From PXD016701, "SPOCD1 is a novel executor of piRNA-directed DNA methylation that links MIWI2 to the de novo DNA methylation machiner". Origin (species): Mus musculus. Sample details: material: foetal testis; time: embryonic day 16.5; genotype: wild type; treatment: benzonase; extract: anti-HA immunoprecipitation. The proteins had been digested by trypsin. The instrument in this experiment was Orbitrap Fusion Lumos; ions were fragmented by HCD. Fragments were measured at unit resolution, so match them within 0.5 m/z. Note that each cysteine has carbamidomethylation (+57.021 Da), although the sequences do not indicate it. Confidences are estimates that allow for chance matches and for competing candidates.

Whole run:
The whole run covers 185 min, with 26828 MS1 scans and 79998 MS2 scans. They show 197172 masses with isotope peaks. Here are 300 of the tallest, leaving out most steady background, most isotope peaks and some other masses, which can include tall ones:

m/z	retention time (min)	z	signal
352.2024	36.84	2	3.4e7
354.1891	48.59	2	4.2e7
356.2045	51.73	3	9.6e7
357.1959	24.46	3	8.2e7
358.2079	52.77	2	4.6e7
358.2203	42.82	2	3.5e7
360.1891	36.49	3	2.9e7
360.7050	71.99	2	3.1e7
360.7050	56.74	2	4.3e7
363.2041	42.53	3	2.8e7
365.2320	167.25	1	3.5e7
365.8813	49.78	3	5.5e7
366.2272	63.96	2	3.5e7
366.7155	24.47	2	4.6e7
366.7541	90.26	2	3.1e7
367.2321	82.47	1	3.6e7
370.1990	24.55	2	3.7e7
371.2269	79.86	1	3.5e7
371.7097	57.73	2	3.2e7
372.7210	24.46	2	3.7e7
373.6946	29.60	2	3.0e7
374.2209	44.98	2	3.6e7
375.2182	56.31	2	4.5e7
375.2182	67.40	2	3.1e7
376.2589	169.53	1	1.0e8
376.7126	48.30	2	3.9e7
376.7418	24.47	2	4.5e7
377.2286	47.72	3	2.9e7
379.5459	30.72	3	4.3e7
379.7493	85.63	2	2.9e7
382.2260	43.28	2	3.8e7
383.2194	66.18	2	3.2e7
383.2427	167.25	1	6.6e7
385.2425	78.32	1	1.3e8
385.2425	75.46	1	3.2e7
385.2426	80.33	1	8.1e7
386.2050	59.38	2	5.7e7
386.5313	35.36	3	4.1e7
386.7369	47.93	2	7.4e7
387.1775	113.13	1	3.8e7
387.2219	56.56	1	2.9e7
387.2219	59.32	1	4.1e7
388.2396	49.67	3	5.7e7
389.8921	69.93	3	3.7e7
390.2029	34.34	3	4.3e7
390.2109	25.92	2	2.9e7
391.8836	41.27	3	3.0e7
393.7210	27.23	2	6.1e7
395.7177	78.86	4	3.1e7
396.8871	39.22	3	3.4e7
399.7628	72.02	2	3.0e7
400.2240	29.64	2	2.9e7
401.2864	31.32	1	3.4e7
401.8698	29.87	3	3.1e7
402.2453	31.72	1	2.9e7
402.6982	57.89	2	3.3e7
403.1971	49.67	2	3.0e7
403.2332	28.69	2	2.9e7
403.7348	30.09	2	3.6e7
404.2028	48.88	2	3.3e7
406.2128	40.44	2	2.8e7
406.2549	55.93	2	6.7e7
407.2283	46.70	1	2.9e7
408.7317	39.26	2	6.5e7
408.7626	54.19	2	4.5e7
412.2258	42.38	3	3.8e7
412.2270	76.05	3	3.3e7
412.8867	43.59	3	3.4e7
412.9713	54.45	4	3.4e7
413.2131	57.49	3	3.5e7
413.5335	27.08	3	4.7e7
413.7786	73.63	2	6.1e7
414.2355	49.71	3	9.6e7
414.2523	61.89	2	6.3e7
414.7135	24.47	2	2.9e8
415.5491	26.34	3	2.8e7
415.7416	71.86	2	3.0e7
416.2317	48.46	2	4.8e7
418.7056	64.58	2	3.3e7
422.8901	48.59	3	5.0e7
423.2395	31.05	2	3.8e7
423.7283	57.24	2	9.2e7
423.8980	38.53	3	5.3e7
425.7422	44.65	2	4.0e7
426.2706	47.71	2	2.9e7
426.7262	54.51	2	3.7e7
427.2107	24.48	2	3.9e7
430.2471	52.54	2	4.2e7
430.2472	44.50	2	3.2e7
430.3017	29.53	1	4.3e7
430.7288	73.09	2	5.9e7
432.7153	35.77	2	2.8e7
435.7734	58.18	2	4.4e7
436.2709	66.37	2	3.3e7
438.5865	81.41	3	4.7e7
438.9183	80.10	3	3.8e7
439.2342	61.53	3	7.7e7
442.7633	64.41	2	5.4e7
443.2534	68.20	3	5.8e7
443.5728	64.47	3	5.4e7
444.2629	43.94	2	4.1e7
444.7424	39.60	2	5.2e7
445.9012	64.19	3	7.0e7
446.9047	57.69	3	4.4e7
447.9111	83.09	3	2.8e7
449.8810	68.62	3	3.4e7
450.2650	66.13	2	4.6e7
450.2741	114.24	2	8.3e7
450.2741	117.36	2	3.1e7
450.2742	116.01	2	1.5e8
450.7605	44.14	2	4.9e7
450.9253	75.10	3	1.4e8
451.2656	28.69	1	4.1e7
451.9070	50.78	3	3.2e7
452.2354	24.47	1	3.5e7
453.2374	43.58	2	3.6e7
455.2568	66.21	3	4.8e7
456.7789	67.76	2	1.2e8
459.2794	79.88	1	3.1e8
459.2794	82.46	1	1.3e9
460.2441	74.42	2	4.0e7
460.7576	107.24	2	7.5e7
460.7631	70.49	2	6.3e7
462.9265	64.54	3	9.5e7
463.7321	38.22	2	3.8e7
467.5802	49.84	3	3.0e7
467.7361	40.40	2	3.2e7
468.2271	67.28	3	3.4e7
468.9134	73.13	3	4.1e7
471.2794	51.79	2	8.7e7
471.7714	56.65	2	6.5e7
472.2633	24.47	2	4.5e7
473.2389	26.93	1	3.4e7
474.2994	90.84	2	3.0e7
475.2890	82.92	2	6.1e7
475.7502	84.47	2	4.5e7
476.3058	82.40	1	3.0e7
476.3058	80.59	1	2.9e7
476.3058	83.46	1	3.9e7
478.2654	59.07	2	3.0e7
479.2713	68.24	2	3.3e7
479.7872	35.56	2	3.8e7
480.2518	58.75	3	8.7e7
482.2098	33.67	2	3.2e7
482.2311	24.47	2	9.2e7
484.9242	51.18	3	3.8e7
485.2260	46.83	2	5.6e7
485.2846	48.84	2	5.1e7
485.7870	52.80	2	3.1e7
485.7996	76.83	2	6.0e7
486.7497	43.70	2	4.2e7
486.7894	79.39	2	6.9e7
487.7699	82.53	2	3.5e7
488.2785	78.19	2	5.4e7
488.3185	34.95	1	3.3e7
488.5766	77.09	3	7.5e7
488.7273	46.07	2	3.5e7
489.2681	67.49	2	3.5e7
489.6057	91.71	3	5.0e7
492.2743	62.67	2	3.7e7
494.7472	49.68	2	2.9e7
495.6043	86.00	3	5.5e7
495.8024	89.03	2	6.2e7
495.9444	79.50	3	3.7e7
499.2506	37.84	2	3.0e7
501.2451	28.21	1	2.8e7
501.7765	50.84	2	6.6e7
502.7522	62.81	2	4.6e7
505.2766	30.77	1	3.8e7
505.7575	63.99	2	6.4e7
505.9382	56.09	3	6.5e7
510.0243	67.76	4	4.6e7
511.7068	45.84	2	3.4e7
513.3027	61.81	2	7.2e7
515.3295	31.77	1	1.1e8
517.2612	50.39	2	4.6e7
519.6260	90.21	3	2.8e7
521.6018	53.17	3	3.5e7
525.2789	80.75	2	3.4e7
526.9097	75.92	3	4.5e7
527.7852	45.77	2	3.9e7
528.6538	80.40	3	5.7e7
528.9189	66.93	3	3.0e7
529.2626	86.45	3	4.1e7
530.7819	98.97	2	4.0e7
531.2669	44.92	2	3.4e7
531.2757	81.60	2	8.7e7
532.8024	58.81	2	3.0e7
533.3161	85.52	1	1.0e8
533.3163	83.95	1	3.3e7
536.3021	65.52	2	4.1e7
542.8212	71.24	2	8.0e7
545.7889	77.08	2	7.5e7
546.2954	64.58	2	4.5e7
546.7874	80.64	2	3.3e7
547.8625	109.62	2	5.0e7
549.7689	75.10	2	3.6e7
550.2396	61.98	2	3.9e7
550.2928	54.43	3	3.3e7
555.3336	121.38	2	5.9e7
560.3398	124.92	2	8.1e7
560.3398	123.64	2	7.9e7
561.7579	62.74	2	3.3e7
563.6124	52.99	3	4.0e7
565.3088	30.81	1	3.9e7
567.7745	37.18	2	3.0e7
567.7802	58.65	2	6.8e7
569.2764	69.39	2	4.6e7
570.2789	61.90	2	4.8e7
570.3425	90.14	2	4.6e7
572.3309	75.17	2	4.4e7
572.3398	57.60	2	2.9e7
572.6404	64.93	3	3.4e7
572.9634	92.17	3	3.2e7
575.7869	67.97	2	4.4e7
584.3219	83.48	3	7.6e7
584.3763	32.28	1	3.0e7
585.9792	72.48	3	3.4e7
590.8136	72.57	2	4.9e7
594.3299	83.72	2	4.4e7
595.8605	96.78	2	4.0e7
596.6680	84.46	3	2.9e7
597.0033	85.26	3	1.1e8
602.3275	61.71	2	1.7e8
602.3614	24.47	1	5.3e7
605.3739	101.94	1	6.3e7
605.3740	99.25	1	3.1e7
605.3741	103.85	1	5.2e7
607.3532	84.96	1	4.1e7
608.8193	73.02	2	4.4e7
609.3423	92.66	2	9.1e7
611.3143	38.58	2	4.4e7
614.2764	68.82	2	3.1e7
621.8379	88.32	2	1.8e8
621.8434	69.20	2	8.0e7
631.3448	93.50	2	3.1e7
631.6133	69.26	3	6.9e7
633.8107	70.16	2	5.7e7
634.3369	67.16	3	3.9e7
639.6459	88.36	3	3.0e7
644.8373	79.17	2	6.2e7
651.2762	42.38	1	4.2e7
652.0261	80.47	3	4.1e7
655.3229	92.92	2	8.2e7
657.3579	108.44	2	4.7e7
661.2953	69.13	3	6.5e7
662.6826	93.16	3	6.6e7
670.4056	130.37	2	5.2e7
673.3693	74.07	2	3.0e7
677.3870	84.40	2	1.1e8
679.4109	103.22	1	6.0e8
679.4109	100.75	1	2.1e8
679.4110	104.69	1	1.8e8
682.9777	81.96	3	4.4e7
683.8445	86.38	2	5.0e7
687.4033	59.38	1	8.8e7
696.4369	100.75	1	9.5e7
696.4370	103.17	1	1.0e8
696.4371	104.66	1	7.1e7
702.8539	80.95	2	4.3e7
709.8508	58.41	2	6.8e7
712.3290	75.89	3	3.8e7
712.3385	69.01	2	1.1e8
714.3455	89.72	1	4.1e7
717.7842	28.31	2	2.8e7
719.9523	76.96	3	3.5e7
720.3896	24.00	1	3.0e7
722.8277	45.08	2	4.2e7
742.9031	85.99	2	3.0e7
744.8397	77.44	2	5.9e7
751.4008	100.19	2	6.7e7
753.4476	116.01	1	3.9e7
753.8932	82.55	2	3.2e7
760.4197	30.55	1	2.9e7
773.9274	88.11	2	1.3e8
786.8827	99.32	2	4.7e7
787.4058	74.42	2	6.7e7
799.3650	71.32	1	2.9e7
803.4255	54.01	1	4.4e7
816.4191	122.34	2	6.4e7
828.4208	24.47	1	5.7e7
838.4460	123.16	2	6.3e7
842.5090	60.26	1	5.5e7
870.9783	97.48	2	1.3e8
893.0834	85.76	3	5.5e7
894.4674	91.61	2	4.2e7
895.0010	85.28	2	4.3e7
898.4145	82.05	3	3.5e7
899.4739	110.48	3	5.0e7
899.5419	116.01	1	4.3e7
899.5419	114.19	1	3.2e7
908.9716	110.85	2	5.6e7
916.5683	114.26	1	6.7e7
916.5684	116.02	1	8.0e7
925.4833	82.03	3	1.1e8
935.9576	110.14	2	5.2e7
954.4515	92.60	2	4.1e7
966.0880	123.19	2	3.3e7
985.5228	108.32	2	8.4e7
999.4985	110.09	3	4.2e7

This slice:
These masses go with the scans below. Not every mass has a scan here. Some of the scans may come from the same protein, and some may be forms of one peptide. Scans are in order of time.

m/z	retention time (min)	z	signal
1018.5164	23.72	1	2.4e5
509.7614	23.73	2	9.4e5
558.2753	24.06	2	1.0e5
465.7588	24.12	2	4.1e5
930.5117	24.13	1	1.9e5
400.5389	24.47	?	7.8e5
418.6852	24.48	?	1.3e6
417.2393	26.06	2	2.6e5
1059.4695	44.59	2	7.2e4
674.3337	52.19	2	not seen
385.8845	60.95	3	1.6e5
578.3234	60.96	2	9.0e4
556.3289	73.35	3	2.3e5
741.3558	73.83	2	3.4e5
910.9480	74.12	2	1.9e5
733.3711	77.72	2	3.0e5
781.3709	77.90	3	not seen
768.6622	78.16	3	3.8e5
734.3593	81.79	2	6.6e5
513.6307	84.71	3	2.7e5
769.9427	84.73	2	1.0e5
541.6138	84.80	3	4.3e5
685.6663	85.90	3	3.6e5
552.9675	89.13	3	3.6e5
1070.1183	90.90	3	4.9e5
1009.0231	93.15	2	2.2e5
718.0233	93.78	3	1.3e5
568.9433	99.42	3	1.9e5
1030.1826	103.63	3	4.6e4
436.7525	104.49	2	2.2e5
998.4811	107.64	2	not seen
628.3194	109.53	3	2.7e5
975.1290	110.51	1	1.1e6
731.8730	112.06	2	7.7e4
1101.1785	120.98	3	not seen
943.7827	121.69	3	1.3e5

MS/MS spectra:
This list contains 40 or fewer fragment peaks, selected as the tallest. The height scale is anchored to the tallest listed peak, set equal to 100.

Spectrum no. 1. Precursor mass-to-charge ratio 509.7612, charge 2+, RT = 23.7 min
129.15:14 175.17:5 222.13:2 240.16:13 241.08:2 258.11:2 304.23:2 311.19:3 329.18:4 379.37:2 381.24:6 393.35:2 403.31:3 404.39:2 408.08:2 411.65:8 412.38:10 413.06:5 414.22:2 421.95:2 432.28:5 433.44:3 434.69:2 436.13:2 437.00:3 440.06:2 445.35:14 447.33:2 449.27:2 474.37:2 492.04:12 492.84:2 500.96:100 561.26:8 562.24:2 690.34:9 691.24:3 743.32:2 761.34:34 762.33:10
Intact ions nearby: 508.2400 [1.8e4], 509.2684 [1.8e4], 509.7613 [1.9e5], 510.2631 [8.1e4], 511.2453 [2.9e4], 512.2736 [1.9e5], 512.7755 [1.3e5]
Marked peaks: 175.17 (y1 +R), 304.23 (y2 +E), 432.28 (y3 +K), 561.26 (y4 +E), 690.34 (y5 +E), 761.34 (y6 +A), 381.24 (y6++), 445.35 (y7++ +K), 258.11 (b2 +EK), 329.18 (b3 +A), 743.32 (y6-H2O), 240.16 (b2-H2O), 311.19 (b3-H2O), 500.96 (parent-H2O++), 562.24 (y4 iso1), 691.24 (y5 iso1), 762.33 (y6 iso1)
Match: EKAEEKER
ID confidence: 0.99
Source protein: Leucine-rich repeat-containing protein 59 (Lrrc59, Q922Q8)

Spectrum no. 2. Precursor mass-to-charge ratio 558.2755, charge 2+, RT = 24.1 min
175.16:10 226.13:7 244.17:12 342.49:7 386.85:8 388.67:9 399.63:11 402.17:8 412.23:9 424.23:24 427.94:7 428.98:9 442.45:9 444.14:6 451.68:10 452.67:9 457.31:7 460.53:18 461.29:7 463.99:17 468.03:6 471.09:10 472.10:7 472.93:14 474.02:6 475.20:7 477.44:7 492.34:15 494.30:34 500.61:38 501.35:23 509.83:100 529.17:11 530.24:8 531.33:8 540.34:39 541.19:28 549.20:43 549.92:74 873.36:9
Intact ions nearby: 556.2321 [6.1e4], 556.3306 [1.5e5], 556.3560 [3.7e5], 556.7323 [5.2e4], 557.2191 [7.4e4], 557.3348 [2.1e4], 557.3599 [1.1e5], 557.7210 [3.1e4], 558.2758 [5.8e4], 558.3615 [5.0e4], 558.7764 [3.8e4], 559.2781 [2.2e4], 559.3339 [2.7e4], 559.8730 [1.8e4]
Marked peaks: 244.17 (y2 +PK), 529.17 (y5 +GNN), 386.85 (y7++ +DK), 873.36 (y8 +T), 494.30 (y9++ +N), 549.20 (parent-H2O++)
Match: QNTDKGNNPK
ID confidence: 0.99
Source protein: Pre-mRNA-processing-splicing factor 8 (Prpf8, Q99PV0)

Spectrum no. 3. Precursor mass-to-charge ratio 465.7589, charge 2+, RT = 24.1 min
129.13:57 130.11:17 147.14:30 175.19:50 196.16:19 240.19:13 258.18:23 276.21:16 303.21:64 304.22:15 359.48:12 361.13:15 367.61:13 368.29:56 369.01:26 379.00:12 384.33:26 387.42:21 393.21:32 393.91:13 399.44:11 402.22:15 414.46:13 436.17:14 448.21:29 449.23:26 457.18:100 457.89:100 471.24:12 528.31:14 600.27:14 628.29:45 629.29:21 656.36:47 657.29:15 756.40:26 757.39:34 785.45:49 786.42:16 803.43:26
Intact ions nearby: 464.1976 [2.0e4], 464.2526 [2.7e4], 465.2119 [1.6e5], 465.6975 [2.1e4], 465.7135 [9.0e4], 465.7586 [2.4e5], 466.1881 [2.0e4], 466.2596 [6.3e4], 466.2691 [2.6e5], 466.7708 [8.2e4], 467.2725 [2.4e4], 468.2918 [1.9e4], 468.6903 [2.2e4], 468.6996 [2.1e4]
Marked peaks: 175.19 (y1 +R), 361.13 (y3 +SV), 600.27 (y6 +AAP), 402.22 (b4), 756.40 (b8), 384.33 (b4-H2O), 129.13 (a1), 303.21 (a3), 457.18 (parent-H2O++)
Match: RSSAAPSVR
ID confidence: 0.90
Source protein: Kruppel-like transcription factor 13 (Klf13, V9GX95)

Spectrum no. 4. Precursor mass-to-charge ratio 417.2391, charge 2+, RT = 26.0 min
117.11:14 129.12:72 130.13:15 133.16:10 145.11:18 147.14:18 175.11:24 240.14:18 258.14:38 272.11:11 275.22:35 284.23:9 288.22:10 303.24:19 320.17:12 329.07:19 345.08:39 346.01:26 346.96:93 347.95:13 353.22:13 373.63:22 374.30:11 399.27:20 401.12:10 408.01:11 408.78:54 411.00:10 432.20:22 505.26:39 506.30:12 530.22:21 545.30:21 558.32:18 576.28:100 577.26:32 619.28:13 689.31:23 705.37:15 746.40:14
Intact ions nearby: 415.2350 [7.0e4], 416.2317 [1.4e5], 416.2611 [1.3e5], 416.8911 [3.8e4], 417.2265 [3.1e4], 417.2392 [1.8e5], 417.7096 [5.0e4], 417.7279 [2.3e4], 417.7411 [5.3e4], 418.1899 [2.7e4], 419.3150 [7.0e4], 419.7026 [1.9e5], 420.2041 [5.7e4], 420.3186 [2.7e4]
Marked peaks: 147.14 (y1 +K), 275.22 (y2 +K), 505.26 (y4 +TE), 576.28 (y5 +A), 689.31 (y6 +L), 345.08 (y6++), 746.40 (y7 +G), 145.11 (b2 +SG), 258.14 (b3 +L), 329.07 (b4 +A), 129.12 (y1-H2O), 558.32 (y5-H2O), 240.14 (b3-H2O), 117.11 (a2), 506.30 (y4 iso1), 577.26 (y5 iso1)
Match: SGLATEKK
ID confidence: 0.99
Source protein: Cytoskeleton-associated protein 5 (Ckap5, A2AGT5)

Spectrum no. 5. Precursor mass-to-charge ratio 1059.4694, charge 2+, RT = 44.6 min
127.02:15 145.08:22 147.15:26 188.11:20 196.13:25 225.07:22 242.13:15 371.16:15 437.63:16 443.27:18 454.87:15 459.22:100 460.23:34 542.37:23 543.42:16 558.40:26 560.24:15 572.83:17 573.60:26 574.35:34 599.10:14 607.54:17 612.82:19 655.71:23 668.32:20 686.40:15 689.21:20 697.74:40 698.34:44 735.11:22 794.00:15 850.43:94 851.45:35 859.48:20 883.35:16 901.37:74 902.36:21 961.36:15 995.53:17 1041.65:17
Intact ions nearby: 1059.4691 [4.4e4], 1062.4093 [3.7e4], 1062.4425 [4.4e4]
Marked peaks: 147.15 (y1 +K), 459.22 (y4 +PSQ), 574.35 (y5 +D), 901.37 (y8 +PTE), 242.13 (b2 +LQ), 371.16 (b3 +E), 686.40 (b6 +EGE), 883.35 (y8-H2O), 225.07 (b2-NH3), 668.32 (b6-H2O), 859.48 (a8), 460.23 (y4 iso1), 902.36 (y8 iso1)
Match: LQEEGENSNAGSPTEDPSQK with an M+1 precursor
ID confidence: 0.90
Source protein: Androgen receptor (Ar, P19091)

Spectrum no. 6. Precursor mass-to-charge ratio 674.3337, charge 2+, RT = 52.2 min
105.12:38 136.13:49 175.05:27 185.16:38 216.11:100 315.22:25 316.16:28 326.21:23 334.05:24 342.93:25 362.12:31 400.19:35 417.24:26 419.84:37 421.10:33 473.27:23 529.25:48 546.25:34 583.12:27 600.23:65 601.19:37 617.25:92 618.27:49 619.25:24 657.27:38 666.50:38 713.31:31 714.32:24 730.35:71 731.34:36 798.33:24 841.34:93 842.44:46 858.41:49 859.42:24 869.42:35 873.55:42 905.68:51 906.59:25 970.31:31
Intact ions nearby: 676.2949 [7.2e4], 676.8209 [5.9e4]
Marked peaks: nothing assigned
Match: unknown

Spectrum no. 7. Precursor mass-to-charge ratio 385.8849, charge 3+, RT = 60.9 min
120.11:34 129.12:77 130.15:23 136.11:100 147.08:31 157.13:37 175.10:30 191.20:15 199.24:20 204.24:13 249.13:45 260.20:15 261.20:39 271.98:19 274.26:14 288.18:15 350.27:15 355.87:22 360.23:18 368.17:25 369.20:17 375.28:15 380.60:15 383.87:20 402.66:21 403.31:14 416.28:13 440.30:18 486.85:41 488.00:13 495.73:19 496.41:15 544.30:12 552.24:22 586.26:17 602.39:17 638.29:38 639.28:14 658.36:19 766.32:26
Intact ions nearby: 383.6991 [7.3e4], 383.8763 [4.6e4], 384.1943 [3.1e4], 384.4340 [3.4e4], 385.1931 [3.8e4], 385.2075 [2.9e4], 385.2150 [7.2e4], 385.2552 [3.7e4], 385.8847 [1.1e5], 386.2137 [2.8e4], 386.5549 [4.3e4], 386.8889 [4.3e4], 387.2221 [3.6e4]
Marked peaks: 147.08 (y1 +K), 204.24 (y2 +G), 261.20 (y3 +G), 360.23 (y4 +V), 638.29 (y6 +DY), 766.32 (y7 +K), 383.87 (y7++), 440.30 (y8++ +L), 129.12 (y1-H2O), 496.41 (b9-H2O++), 249.13 (a2), 136.11 (imm(Y)), 639.28 (y6 iso1)
Match: YILKDYVGGK
ID confidence: 0.99
Source protein: Large subunit GTPase 1 homolog (Lsg1, Q3UM18)

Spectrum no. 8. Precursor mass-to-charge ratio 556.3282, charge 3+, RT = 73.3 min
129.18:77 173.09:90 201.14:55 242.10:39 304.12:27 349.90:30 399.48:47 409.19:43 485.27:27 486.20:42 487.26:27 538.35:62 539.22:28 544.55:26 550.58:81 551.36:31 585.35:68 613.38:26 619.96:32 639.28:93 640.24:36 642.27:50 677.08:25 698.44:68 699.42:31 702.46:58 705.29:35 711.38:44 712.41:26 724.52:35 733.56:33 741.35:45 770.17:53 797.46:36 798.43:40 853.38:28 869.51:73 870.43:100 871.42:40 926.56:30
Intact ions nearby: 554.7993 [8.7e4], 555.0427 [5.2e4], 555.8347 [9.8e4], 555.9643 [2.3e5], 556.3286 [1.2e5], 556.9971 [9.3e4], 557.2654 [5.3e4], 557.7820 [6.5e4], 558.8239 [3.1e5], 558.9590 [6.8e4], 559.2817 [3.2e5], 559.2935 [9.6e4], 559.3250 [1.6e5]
Marked peaks: 486.20 (y4), 585.35 (y5 +V), 698.44 (y6 +L), 797.46 (y7 +V), 399.48 (y7++), 926.56 (y8 +E), 613.38 (y11++ +EAV), 409.19 (y11+++), 705.29 (y13++ +AL), 770.17 (y14++ +E), 642.27 (b6), 741.35 (b7 +V), 870.43 (b8 +E), 485.27 (b9++ +V), 853.38 (b8-NH3), 550.58 (parent-H2O+++), 699.42 (y6 iso1), 871.42 (b8 iso1)
Match: KEALEAVEVLVKNPK
ID confidence: 0.99
Source protein: Cytoskeleton-associated protein 5 (Ckap5, A2AGT5)

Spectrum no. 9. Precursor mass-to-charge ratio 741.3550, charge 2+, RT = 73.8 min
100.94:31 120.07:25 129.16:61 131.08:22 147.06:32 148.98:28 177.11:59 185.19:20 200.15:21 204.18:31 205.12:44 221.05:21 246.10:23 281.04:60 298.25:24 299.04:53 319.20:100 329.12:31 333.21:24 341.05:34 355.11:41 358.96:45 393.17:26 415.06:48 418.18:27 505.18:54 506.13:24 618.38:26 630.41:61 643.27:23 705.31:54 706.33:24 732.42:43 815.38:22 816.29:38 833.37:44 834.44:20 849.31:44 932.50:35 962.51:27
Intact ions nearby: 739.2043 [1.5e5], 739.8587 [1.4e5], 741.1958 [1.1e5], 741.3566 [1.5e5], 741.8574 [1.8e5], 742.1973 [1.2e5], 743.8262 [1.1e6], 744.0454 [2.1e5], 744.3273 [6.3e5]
Marked peaks: 147.06 (y1 +K), 204.18 (y2 +G), 319.20 (y3 +N[Deamidated]), 418.18 (y4 +V), 505.18 (y5 +S), 618.38 (y6 +L), 705.31 (y7 +S), 833.37 (y8 +Q), 932.50 (y9 +V), 205.12 (b2 +GF), 333.21 (b3 +Q), 129.16 (y1-H2O), 815.38 (y8-H2O), 177.11 (a2), 732.42 (parent-H2O++), 120.07 (imm(F)), 506.13 (y5 iso1), 706.33 (y7 iso1), 834.44 (y8 iso1)
Match: GFQGCVQSLSVN[Deamidated]GK
ID confidence: 0.98
Source protein: Pikachurin (Egflam, Q4VBE4)

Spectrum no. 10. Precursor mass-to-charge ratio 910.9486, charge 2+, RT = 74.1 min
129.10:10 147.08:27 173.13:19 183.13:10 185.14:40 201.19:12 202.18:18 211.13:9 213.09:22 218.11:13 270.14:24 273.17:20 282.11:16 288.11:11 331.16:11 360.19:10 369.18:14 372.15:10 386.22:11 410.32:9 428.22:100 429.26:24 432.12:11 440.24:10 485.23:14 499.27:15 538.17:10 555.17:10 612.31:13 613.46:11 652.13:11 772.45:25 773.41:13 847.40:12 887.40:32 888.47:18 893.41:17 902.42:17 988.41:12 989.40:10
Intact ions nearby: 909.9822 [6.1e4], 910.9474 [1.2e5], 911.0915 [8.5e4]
Marked peaks: nothing assigned
Match: no reliable match

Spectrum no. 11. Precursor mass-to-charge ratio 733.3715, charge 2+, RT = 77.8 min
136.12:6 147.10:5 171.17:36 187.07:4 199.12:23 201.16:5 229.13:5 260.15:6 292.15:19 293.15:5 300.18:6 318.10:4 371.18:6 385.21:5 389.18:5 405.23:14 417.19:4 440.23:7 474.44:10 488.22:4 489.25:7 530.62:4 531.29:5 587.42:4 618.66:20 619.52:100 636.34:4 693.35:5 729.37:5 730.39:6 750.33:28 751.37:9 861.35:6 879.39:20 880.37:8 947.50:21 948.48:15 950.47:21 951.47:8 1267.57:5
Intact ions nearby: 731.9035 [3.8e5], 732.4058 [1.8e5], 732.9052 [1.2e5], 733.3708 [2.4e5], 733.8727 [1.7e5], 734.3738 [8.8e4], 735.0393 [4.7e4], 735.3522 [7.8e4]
Marked peaks: 147.10 (y1 +K), 260.15 (y2 +I), 489.25 (y4 +TQ), 636.34 (y5 +F), 693.35 (y6 +G), 750.33 (y7 +G), 879.39 (y8 +E), 440.23 (y8++), 950.47 (y9 +A), 1267.57 (y12 +EGM), 199.12 (b2 +VV), 385.21 (b4 +EG), 587.42 (b6 +MA), 371.18 (y3-NH3), 861.35 (y8-H2O), 171.17 (a2), 300.18 (a3), 488.22 (a5), 751.37 (y7 iso1), 880.37 (y8 iso1), 951.47 (y9 iso1)
Match: VVEGMAEGGFTQIK
ID confidence: 0.99
Source protein: Pikachurin (Egflam, Q4VBE4)

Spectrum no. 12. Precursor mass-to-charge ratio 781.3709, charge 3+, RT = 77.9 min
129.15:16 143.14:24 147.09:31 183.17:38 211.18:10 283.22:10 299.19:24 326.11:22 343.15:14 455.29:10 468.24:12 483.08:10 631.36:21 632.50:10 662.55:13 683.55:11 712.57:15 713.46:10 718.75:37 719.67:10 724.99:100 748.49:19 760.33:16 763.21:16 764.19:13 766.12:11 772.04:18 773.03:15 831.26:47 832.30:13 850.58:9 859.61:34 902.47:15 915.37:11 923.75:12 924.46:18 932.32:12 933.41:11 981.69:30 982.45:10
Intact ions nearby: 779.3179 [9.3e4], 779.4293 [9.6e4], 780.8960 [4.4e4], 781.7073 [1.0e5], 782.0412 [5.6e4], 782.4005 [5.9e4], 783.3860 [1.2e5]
Marked peaks: 147.09 (y1 +K), 468.24 (y4 +SSF), 631.36 (y5 +Y), 760.33 (y6 +E), 932.32 (y8 +TA), 859.61 (y16++), 923.75 (y17++ +E), 724.99 (y20+++ +PLD), 483.08 (b10++), 129.15 (y1-H2O), 850.58 (y16-H2O++), 143.14 (a2), 831.26 (y7 or y15++), 981.69 (y18++ or b19++), 632.50 (y5 iso1)
Match: GLPLDEGPGKSTEETAEYSSFK
ID confidence: 0.90
Source protein: Androgen receptor (Ar, P19091)

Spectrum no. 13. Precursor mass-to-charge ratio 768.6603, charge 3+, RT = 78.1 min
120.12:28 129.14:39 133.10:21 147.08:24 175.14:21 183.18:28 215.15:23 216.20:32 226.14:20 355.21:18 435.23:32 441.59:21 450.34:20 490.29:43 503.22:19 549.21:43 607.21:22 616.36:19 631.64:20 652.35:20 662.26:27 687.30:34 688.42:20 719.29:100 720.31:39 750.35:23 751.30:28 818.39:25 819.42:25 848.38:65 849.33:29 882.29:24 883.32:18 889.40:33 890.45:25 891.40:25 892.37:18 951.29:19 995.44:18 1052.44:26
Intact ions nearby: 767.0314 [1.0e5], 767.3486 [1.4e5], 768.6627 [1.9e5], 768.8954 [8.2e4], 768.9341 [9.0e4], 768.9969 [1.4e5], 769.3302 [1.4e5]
Marked peaks: 147.08 (y1 +K), 435.23 (y3 +CQ), 549.21 (y4 +N), 662.26 (y5 +L), 719.29 (y6 +G), 848.38 (y7 +E), 995.44 (y8 +F), 1052.44 (y9 +G), 631.64 (y11++ +PL), 607.21 (b5), 882.29 (b7 +CD), 441.59 (b7++), 129.14 (y1-H2O), 120.12 (imm(F)), 720.31 (y6 iso1)
Match: KEGYECDCPLGFEGLNCQK
ID confidence: 0.99
Source protein: Pikachurin (Egflam, Q4VBE4)

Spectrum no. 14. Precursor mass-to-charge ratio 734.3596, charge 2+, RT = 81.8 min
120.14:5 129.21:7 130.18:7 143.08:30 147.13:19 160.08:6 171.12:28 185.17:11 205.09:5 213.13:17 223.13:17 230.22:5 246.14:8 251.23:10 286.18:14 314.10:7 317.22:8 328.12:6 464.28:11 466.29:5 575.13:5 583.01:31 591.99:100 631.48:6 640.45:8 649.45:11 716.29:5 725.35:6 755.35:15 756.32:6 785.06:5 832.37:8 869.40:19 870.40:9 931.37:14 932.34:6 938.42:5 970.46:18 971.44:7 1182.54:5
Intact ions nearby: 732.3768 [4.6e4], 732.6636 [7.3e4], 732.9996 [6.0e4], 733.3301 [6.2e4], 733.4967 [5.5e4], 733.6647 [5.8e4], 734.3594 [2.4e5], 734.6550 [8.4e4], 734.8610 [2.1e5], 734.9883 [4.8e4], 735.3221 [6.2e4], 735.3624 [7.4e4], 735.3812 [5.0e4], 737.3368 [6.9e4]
Marked peaks: 147.13 (y1 +K), 246.14 (y2 +V), 317.22 (y3 +A), 464.28 (y4 +F), 755.35 (y6 +YQ), 869.40 (y7 +N), 970.46 (y8 +T), 1182.54 (y10 +PD), 591.99 (y10++), 649.45 (y11++ +D), 171.12 (b2 +GL), 286.18 (b3 +D), 129.21 (y1-H2O), 583.01 (y10-H2O++), 640.45 (y11-H2O++), 143.08 (a2), 725.35 (parent-H2O++), 120.14 (imm(F)), 756.32 (y6 iso1), 870.40 (y7 iso1), 971.44 (y8 iso1)
Match: GLDPDTNYQFAVK
ID confidence: 0.99
Source protein: Pikachurin (Egflam, Q4VBE4)

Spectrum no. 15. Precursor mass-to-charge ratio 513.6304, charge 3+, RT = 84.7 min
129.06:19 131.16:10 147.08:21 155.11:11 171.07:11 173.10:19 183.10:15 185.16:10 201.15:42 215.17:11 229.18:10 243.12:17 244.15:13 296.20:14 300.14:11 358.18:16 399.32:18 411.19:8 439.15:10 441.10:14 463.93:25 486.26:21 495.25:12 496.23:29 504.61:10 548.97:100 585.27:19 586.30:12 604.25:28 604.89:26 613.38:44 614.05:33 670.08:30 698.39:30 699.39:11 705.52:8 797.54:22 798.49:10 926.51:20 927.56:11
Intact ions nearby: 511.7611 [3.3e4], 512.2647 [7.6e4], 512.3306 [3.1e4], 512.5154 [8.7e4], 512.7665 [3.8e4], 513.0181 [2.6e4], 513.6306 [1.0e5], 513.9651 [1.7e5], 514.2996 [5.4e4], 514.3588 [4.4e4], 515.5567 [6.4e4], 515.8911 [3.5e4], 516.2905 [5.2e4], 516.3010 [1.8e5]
Relative to scan 8, this peptide measures about 128.09 Da lighter. Recurring here: scan 8's y4, y6, y7, y7++, y8 and y13++. Moved by the same mass, divided by the ion's charge: scan 8's y11++ to 548.97 (y10++ here).
Marked peaks: 147.08 (y1 +K), 244.15 (y2 +P), 358.18 (y3 +N), 486.26 (y4 +K), 698.39 (y6 +LV), 797.54 (y7 +V), 399.32 (y7++), 926.51 (y8 +E), 463.93 (y8++), 548.97 (y10++ +AV), 670.08 (y12++ +LE), 705.52 (y13++ +A), 201.15 (b2 +EA), 129.06 (y1-H2O), 183.10 (b2-H2O), 296.20 (b3-H2O), 496.23 (b5-H2O), 173.10 (a2), 585.27 (y5 or a6), 613.38 (y11++ or b6), 699.39 (y6 iso1), 798.49 (y7 iso1), 927.56 (y8 iso1)
Match: EALEAVEVLVKNPK
ID confidence: 0.99
Source protein: Cytoskeleton-associated protein 5 (Ckap5, A2AGT5)

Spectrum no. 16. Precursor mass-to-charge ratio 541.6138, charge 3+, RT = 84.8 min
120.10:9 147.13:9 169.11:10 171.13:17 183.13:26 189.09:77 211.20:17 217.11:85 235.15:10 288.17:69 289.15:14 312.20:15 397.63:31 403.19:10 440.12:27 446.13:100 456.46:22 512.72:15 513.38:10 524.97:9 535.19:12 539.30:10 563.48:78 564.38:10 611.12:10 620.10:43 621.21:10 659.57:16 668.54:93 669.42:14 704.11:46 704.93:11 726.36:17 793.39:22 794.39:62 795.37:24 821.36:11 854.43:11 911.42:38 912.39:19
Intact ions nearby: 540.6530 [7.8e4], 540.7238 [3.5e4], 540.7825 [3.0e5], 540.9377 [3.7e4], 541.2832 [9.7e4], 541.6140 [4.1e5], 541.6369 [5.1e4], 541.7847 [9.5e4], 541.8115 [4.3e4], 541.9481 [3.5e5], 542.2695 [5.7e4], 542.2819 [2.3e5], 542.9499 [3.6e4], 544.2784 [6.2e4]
Marked peaks: 288.17 (y2 +LR), 403.19 (y3 +D), 726.36 (y5 +WH), 854.43 (y6 +Q), 911.42 (y7 +G), 456.46 (y7++), 563.48 (y9++ +TL), 620.10 (y10++ +L), 446.13 (y11+++ +P), 704.11 (y12++ +A), 217.11 (b2 +SE), 189.09 (a2), 512.72 (y8++ or y13+++), 611.12 (b11++ or y10-H2O++), 659.57 (y11-H2O++ or b12-H2O++), 668.54 (y11++ or b12++), 912.39 (y7 iso1)
Match: SEAPLTLGQWHDLR
ID confidence: 0.99
Source protein: Pikachurin (Egflam, Q4VBE4)

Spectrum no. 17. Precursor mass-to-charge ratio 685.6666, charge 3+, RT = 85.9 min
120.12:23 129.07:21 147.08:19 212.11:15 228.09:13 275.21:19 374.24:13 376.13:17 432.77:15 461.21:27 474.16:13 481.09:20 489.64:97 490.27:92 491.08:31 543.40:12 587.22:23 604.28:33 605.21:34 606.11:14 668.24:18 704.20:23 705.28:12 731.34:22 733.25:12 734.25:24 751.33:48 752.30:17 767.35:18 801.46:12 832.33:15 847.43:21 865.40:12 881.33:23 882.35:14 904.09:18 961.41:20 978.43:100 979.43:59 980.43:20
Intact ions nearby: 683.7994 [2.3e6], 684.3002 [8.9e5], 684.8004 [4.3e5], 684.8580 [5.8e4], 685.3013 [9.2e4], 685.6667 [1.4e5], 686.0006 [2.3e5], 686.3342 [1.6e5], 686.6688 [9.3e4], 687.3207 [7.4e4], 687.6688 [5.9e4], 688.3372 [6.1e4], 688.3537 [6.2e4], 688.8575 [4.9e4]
Marked peaks: 147.08 (y1 +K), 275.21 (y2 +K), 374.24 (y3 +V), 604.28 (y5 +DD), 767.35 (y6 +Y), 881.33 (y7 +N), 376.13 (b3 +CNT), 751.33 (b6 +DIF), 461.21 (b8++ +IG), 489.64 (b9++ +G), 129.07 (y1-H2O), 474.16 (b4-NH3), 733.25 (b6-H2O), 734.25 (b6-NH3), 847.43 (b7-NH3), 832.33 (b15-H2O++), 961.41 (y8-NH3 or b9-NH3), 978.43 (y8 or b9), 120.12 (imm(F)), 752.30 (b6 iso1), 882.35 (y7 iso1)
Match: CNTDIFIGGVPNYDDVKK
ID confidence: 0.99
Source protein: Pikachurin (Egflam, Q4VBE4)

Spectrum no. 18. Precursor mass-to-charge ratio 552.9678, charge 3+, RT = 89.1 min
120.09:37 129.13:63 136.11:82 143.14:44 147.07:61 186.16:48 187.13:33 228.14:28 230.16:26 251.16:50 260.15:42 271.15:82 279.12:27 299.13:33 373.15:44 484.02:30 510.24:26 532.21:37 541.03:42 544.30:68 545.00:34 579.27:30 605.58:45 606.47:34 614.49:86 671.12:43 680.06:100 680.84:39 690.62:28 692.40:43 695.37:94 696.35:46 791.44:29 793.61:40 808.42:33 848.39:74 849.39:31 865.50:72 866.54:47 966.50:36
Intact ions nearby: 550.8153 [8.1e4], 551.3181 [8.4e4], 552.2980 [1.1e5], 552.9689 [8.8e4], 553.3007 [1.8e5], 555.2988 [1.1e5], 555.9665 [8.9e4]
Marked peaks: 147.07 (y1 +K), 260.15 (y2 +L), 373.15 (y3 +I), 695.37 (y6 +GQH), 808.42 (y7 +I), 865.50 (y8 +G), 966.50 (y9 +T), 484.02 (y9++), 541.03 (y10++ +N), 614.49 (y11++ +F), 680.06 (y12++ +M), 793.61 (y15++ +GGL), 186.16 (b3 +AGG), 299.13 (b4 +L), 791.44 (y7-NH3), 129.13 (b2 or y1-H2O), 510.24 (y4 or b11++), 690.62 (b14-H2O++ or b14-NH3++), 120.09 (imm(F)), 696.35 (y6 iso1), 866.54 (y8 iso1)
Match: AGGLMFNTGIGQHILK
ID confidence: 0.99
Source protein: Dimethyladenosine transferase (Dimt1, Q9D0D4)

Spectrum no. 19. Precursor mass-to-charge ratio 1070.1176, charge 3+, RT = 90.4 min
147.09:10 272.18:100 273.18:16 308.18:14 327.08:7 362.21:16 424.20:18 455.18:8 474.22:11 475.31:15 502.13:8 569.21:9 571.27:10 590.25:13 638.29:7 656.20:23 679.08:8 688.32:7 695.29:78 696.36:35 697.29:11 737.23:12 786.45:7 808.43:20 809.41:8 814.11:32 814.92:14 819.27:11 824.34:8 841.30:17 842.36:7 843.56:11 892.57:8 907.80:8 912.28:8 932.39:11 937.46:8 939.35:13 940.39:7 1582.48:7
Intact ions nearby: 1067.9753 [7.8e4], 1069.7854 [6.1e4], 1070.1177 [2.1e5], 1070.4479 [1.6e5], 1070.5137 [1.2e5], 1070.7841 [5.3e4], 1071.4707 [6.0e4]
Marked peaks: nothing assigned
Match: no reliable match

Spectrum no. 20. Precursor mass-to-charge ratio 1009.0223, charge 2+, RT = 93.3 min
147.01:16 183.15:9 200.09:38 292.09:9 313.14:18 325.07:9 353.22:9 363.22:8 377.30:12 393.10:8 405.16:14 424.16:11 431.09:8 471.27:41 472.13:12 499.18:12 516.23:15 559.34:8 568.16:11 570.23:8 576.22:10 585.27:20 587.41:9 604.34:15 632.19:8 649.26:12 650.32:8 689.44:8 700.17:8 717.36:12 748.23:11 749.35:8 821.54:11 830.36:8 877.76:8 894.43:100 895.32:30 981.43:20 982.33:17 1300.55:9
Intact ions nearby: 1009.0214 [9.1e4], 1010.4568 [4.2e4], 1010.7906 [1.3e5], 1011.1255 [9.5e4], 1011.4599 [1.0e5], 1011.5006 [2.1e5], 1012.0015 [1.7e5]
Marked peaks: 147.01 (y1 +K), 471.27 (y4 +PQV), 585.27 (y5 +N), 894.43 (y8 +PPD), 981.43 (y9 +S), 1300.55 (y12 +YGV), 200.09 (b2 +AQ), 313.14 (b3 +I), 604.34 (b6 +AGY), 717.36 (b7 +L), 183.15 (b2-NH3), 424.16 (b5-NH3), 576.22 (a6), 689.44 (a7), 472.13 (y4 iso1), 895.32 (y8 iso1)
Match: AQIAGYLYGVSPPDNPQVK
ID confidence: 0.99
Source protein: Pre-mRNA-processing-splicing factor 8 (Prpf8, Q99PV0)

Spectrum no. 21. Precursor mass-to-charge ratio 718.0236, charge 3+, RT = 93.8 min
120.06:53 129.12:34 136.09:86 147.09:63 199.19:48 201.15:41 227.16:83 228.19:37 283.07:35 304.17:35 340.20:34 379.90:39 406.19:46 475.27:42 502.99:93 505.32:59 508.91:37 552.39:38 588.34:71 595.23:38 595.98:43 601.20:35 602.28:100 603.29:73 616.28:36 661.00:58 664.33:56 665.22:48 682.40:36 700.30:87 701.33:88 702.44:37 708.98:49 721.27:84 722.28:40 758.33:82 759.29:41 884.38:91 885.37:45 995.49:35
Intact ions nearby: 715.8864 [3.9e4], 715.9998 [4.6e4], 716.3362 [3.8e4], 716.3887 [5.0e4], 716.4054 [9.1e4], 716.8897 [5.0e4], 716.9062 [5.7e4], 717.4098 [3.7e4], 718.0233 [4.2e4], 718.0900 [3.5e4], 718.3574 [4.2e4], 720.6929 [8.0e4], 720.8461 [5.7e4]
Marked peaks: 147.09 (y1 +K), 406.19 (y4 +GSD), 505.32 (y5 +V), 721.27 (y7 +SE), 884.38 (y8 +Y), 616.28 (y11++ +TVF), 475.27 (b5), 588.34 (b6 +I), 701.33 (b7 +I), 758.33 (b8 +G), 379.90 (b8++), 129.12 (a1 or y1-H2O), 120.06 (imm(F)), 136.09 (imm(Y)), 702.44 (b7 iso1), 722.28 (y7 iso1), 759.29 (b8 iso1), 885.37 (y8 iso1)
Match: RSGSSIIGYTVFYSEVGSDK
ID confidence: 0.99
Source protein: Pikachurin (Egflam, Q4VBE4)

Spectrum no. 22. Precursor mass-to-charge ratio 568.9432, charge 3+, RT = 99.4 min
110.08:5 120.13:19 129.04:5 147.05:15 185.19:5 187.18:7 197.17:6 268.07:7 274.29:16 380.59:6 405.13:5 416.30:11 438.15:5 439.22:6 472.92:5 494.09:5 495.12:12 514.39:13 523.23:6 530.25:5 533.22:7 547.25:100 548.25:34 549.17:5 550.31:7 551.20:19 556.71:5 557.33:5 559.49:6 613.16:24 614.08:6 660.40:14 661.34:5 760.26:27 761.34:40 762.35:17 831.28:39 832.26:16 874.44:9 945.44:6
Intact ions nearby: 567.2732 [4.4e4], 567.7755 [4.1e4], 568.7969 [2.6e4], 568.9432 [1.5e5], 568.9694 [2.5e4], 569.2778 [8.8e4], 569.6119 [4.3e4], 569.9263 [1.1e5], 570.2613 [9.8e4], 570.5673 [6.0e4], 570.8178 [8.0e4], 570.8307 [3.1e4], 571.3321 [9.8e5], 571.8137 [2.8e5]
Marked peaks: 547.25 (y4), 274.29 (y4++), 660.40 (y5 +I), 761.34 (y6 +T), 874.44 (y7 +L), 945.44 (y8 +A), 613.16 (b5), 760.26 (b6 +F), 380.59 (b6++), 831.28 (b7 +A), 416.30 (b7++), 523.23 (b9++ +LT), 530.25 (y4-NH3), 514.39 (b9-H2O++), 120.13 (imm(F)), 548.25 (y4 iso1), 614.08 (b5 iso1), 661.34 (y5 iso1), 762.35 (y6 iso1), 832.26 (b7 iso1)
Match: HCEDAFALTIPQFR
ID confidence: 0.90
Source protein: Pikachurin (Egflam, Q4VBE4)

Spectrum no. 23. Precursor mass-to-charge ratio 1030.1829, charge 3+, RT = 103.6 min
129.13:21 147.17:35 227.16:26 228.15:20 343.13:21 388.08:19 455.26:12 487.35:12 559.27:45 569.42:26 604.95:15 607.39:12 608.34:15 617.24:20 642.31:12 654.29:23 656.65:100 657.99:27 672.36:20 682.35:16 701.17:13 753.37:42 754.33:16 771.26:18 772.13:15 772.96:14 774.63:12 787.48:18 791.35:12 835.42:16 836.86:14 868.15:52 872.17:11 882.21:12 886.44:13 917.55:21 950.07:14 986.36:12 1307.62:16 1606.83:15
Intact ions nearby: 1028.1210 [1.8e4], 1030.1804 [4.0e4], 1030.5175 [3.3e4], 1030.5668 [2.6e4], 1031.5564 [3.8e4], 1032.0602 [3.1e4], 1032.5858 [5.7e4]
Marked peaks: 147.17 (y1 +K), 559.27 (y5), 771.26 (y7 +LV), 656.65 (y13++), 617.24 (b6), 791.35 (b8 +SS), 986.36 (b20++), 129.13 (y1-H2O), 343.13 (a4), 753.37 (y7-H2O or y15-H2O++)
Match: GPSEFVSSPAGNTSVM[Oxidation]LVPPASSTLVPNSNK with an M+1 precursor
ID confidence: 0.85
Lower-ranked matches: anything else (confidence 0.15)
Source protein: Protein transport protein Sec16A (Sec16a, E9QAT4)

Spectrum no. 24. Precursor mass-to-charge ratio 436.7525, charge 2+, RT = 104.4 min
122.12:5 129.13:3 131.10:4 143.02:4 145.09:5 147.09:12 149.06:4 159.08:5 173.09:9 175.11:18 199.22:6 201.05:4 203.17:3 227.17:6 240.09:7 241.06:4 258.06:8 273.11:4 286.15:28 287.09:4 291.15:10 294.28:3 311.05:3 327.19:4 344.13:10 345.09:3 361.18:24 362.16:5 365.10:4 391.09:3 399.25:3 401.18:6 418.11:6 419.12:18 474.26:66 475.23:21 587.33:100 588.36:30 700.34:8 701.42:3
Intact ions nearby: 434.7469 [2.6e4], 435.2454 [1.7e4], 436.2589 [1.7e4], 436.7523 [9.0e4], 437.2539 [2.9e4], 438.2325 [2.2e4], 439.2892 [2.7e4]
Marked peaks: 175.11 (y1 +R), 361.18 (y2 +W), 474.26 (y3 +L), 587.33 (y4 +L), 294.28 (y4++), 700.34 (y5 +L), 173.09 (b2 +DG), 286.15 (b3 +L), 399.25 (b4 +L), 344.13 (y2-NH3), 145.09 (a2), 258.06 (a3), 159.08 (imm(W)), 362.16 (y2 iso1), 475.23 (y3 iso1), 588.36 (y4 iso1), 701.42 (y5 iso1)
Match: DGLLLWR
ID confidence: 0.99
Source protein: Pikachurin (Egflam, Q4VBE4)

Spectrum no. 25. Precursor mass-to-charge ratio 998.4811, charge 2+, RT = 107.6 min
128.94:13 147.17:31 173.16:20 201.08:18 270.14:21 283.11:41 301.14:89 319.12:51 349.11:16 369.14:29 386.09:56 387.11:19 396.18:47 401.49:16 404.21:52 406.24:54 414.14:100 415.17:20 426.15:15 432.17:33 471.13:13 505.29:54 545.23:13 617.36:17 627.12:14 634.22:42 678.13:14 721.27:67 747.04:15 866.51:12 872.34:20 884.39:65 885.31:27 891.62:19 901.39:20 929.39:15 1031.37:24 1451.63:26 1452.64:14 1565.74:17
Relative to scan 21, the neutral mass is about 156.10 Da lighter. Recurring here: scan 21's y1, y4, y5, y7 and y8. Shifted by that mass: that scan's b5 to 319.12 (b4 here), b6 to 432.17 (b5 here), b7 to 545.23 (b6 here).
Marked peaks: 147.17 (y1 +K), 349.11 (y3 +SD), 406.24 (y4 +G), 505.29 (y5 +V), 634.22 (y6 +E), 721.27 (y7 +S), 884.39 (y8 +Y), 1031.37 (y9 +F), 1451.63 (y13), 319.12 (b4), 432.17 (b5 +I), 545.23 (b6 +I), 866.51 (b9 +GYT), 301.14 (b4-H2O), 414.14 (b5-H2O), 404.21 (a5), 415.17 (b5-H2O iso1), 885.31 (y8 iso1), 1452.64 (y13 iso1)
Match: SGSSIIGYTVFYSEVGSDK
ID confidence: 0.99
Source protein: Pikachurin (Egflam, Q4VBE4)

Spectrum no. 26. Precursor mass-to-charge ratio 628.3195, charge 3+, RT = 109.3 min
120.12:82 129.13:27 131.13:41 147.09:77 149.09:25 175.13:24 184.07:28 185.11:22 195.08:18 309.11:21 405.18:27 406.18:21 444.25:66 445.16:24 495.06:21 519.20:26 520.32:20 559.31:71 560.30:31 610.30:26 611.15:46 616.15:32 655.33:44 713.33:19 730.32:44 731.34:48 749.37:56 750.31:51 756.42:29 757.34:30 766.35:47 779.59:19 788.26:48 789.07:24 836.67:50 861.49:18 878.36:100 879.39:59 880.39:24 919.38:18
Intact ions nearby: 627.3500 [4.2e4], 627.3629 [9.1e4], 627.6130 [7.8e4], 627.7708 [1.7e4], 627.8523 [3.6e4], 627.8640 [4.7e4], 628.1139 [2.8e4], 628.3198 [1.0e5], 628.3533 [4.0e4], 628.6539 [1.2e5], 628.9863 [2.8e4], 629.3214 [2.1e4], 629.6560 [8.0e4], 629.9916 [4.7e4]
Marked peaks: 175.13 (y1 +R), 444.25 (y4 +GLV), 559.31 (y5 +D), 749.37 (y6 +W[Trp->Kynurenin]), 878.36 (y7 +E), 788.26 (y13++), 836.67 (y14++ +P), 309.11 (b3 +NPP), 616.15 (b6 +PPI), 730.32 (b7 +N), 195.08 (b2-NH3), 713.33 (b7-NH3), 184.07 (a2), 120.12 (imm(F)), 445.16 (y4 iso1), 560.30 (y5 iso1), 879.39 (y7 iso1)
Match: NPPPPINFQEW[Trp->Kynurenin]DGLVR
ID confidence: 0.90
Source protein: Dimethyladenosine transferase (Dimt1, Q9D0D4)

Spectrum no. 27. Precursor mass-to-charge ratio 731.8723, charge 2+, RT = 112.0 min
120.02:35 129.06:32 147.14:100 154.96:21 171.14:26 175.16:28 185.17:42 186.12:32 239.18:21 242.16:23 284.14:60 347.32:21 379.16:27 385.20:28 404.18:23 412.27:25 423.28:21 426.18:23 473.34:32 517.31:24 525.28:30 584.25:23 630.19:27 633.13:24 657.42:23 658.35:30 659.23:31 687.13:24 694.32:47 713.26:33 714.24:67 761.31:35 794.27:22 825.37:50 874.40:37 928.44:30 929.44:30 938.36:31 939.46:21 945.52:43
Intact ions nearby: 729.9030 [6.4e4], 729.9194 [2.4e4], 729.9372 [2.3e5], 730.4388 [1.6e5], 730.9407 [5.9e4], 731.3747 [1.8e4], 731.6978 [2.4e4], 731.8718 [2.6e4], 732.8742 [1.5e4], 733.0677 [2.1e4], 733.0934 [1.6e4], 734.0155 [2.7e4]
Marked peaks: 175.16 (y1 +R), 379.16 (y3 +GM[Oxidation]), 694.32 (y6 +AED), 825.37 (y7 +M), 938.36 (y8 +L), 171.14 (b2 +LG), 284.14 (b3 +L), 525.28 (b6 +LGA), 404.18 (y7-H2O++), 939.46 (y8 iso1)
Match: LGLLGALMAEDGM[Oxidation]R
ID confidence: 0.99
Source protein: Sentrin-specific protease 3 (Senp3, Q9EP97)

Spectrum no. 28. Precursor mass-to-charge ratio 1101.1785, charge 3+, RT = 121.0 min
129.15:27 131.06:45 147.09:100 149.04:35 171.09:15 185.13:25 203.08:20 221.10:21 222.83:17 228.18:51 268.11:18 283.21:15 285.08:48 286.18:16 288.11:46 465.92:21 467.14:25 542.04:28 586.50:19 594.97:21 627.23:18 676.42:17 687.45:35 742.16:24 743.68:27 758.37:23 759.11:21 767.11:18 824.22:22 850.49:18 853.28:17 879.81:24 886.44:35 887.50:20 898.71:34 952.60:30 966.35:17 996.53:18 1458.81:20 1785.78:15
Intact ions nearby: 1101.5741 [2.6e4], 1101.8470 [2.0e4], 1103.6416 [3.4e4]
Marked peaks: nothing assigned
Match: no peptide assigned

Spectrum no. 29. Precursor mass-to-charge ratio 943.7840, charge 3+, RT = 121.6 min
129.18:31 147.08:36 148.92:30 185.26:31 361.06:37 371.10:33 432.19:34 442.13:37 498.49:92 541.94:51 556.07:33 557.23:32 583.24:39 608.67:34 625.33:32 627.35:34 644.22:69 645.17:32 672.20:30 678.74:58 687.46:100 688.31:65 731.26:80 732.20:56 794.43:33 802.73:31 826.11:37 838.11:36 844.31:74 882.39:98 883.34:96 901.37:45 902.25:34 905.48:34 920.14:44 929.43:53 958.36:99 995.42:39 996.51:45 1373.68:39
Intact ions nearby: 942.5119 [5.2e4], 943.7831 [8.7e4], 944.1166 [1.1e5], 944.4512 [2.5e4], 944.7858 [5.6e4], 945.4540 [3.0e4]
Marked peaks: 361.06 (y3 +GER), 644.22 (y6 +GPE), 731.26 (y7 +S), 844.31 (y8 +L), 901.37 (y9 +G), 958.36 (y10 +G), 1373.68 (y14), 687.46 (y14++), 794.43 (y16++ +TL), 625.33 (b6), 882.39 (b9 +SGL), 995.42 (b10 +L), 645.17 (y6 iso1)
Match: SPLDPDSGLLSCTLPNGFGGLSGPEGER
ID confidence: 0.90
Source protein: Sentrin-specific protease 3 (Senp3, Q9EP97)

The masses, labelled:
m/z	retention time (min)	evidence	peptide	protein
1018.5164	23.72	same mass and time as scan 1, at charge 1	EKAEEKER	Lrrc59
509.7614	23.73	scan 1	EKAEEKER	Lrrc59
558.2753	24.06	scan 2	QNTDKGNNPK	Prpf8
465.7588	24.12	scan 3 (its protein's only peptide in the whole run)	RSSAAPSVR	Klf13 (rests on one peptide)
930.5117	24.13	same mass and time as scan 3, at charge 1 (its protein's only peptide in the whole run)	RSSAAPSVR	Klf13 (rests on one peptide)
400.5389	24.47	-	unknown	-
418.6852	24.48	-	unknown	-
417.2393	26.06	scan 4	SGLATEKK	Ckap5
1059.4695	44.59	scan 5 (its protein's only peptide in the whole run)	LQEEGENSNAGSPTEDPSQK with an M+1 precursor	Ar (rests on one peptide)
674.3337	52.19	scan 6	unknown	-
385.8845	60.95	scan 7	YILKDYVGGK	Lsg1
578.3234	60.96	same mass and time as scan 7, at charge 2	YILKDYVGGK	Lsg1
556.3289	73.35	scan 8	KEALEAVEVLVKNPK	Ckap5
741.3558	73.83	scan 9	GFQGCVQSLSVN[Deamidated]GK	Egflam
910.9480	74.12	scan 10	unknown	-
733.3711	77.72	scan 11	VVEGMAEGGFTQIK	Egflam
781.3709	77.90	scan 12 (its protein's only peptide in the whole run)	GLPLDEGPGKSTEETAEYSSFK	Ar (rests on one peptide)
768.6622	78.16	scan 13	KEGYECDCPLGFEGLNCQK	Egflam
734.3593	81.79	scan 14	GLDPDTNYQFAVK	Egflam
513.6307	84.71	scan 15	EALEAVEVLVKNPK	Ckap5
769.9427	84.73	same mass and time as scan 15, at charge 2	EALEAVEVLVKNPK	Ckap5
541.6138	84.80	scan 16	SEAPLTLGQWHDLR	Egflam
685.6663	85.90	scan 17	CNTDIFIGGVPNYDDVKK	Egflam
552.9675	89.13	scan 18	AGGLMFNTGIGQHILK	Dimt1
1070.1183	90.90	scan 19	unknown	-
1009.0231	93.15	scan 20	AQIAGYLYGVSPPDNPQVK	Prpf8
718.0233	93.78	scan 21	RSGSSIIGYTVFYSEVGSDK	Egflam
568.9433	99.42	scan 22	HCEDAFALTIPQFR	Egflam
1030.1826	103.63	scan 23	GPSEFVSSPAGNTSVM[Oxidation]LVPPASSTLVPNSNK with an M+1 precursor	Sec16a
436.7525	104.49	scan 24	DGLLLWR	Egflam
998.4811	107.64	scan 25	SGSSIIGYTVFYSEVGSDK	Egflam
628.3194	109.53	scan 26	NPPPPINFQEW[Trp->Kynurenin]DGLVR	Dimt1
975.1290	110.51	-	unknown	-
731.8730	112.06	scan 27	LGLLGALMAEDGM[Oxidation]R	Senp3
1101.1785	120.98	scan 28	unknown	-
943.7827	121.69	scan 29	SPLDPDSGLLSCTLPNGFGGLSGPEGER	Senp3

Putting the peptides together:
- Scans 2 and 20: 2 peptides of Pre-mRNA-processing-splicing factor 8 (Prpf8, Q99PV0). These scans cover residues 2122-2140 and 2240-2249 of its 2335 residues.
- Scans 4, 8 and 15: 3 peptides of Cytoskeleton-associated protein 5 (Ckap5, A2AGT5). These scans cover residues 297-311 and 505-512 of its 2032 residues.
- Scans 5 and 12: 2 peptides of Androgen receptor (Ar, P19091). These scans cover residues 285-306 and 619-638 of its 899 residues.
- Scans 9, 11, 13, 14, 16, 17, 21, 22, 24 and 25: 10 peptides of Pikachurin (Egflam, Q4VBE4). These scans cover residues 60-79, 205-217, 530-543, 600-613, 686-699, 716-747, 803-821 and 874-880 of its 1017 residues.
- Scans 18 and 26: 2 peptides of Dimethyladenosine transferase (Dimt1, Q9D0D4). These scans cover residues 25-40 and 213-228 of its 313 residues.
- Scans 27 and 29: 2 peptides of Sentrin-specific protease 3 (Senp3, Q9EP97). These scans cover residues 191-204 and 226-253 of its 568 residues.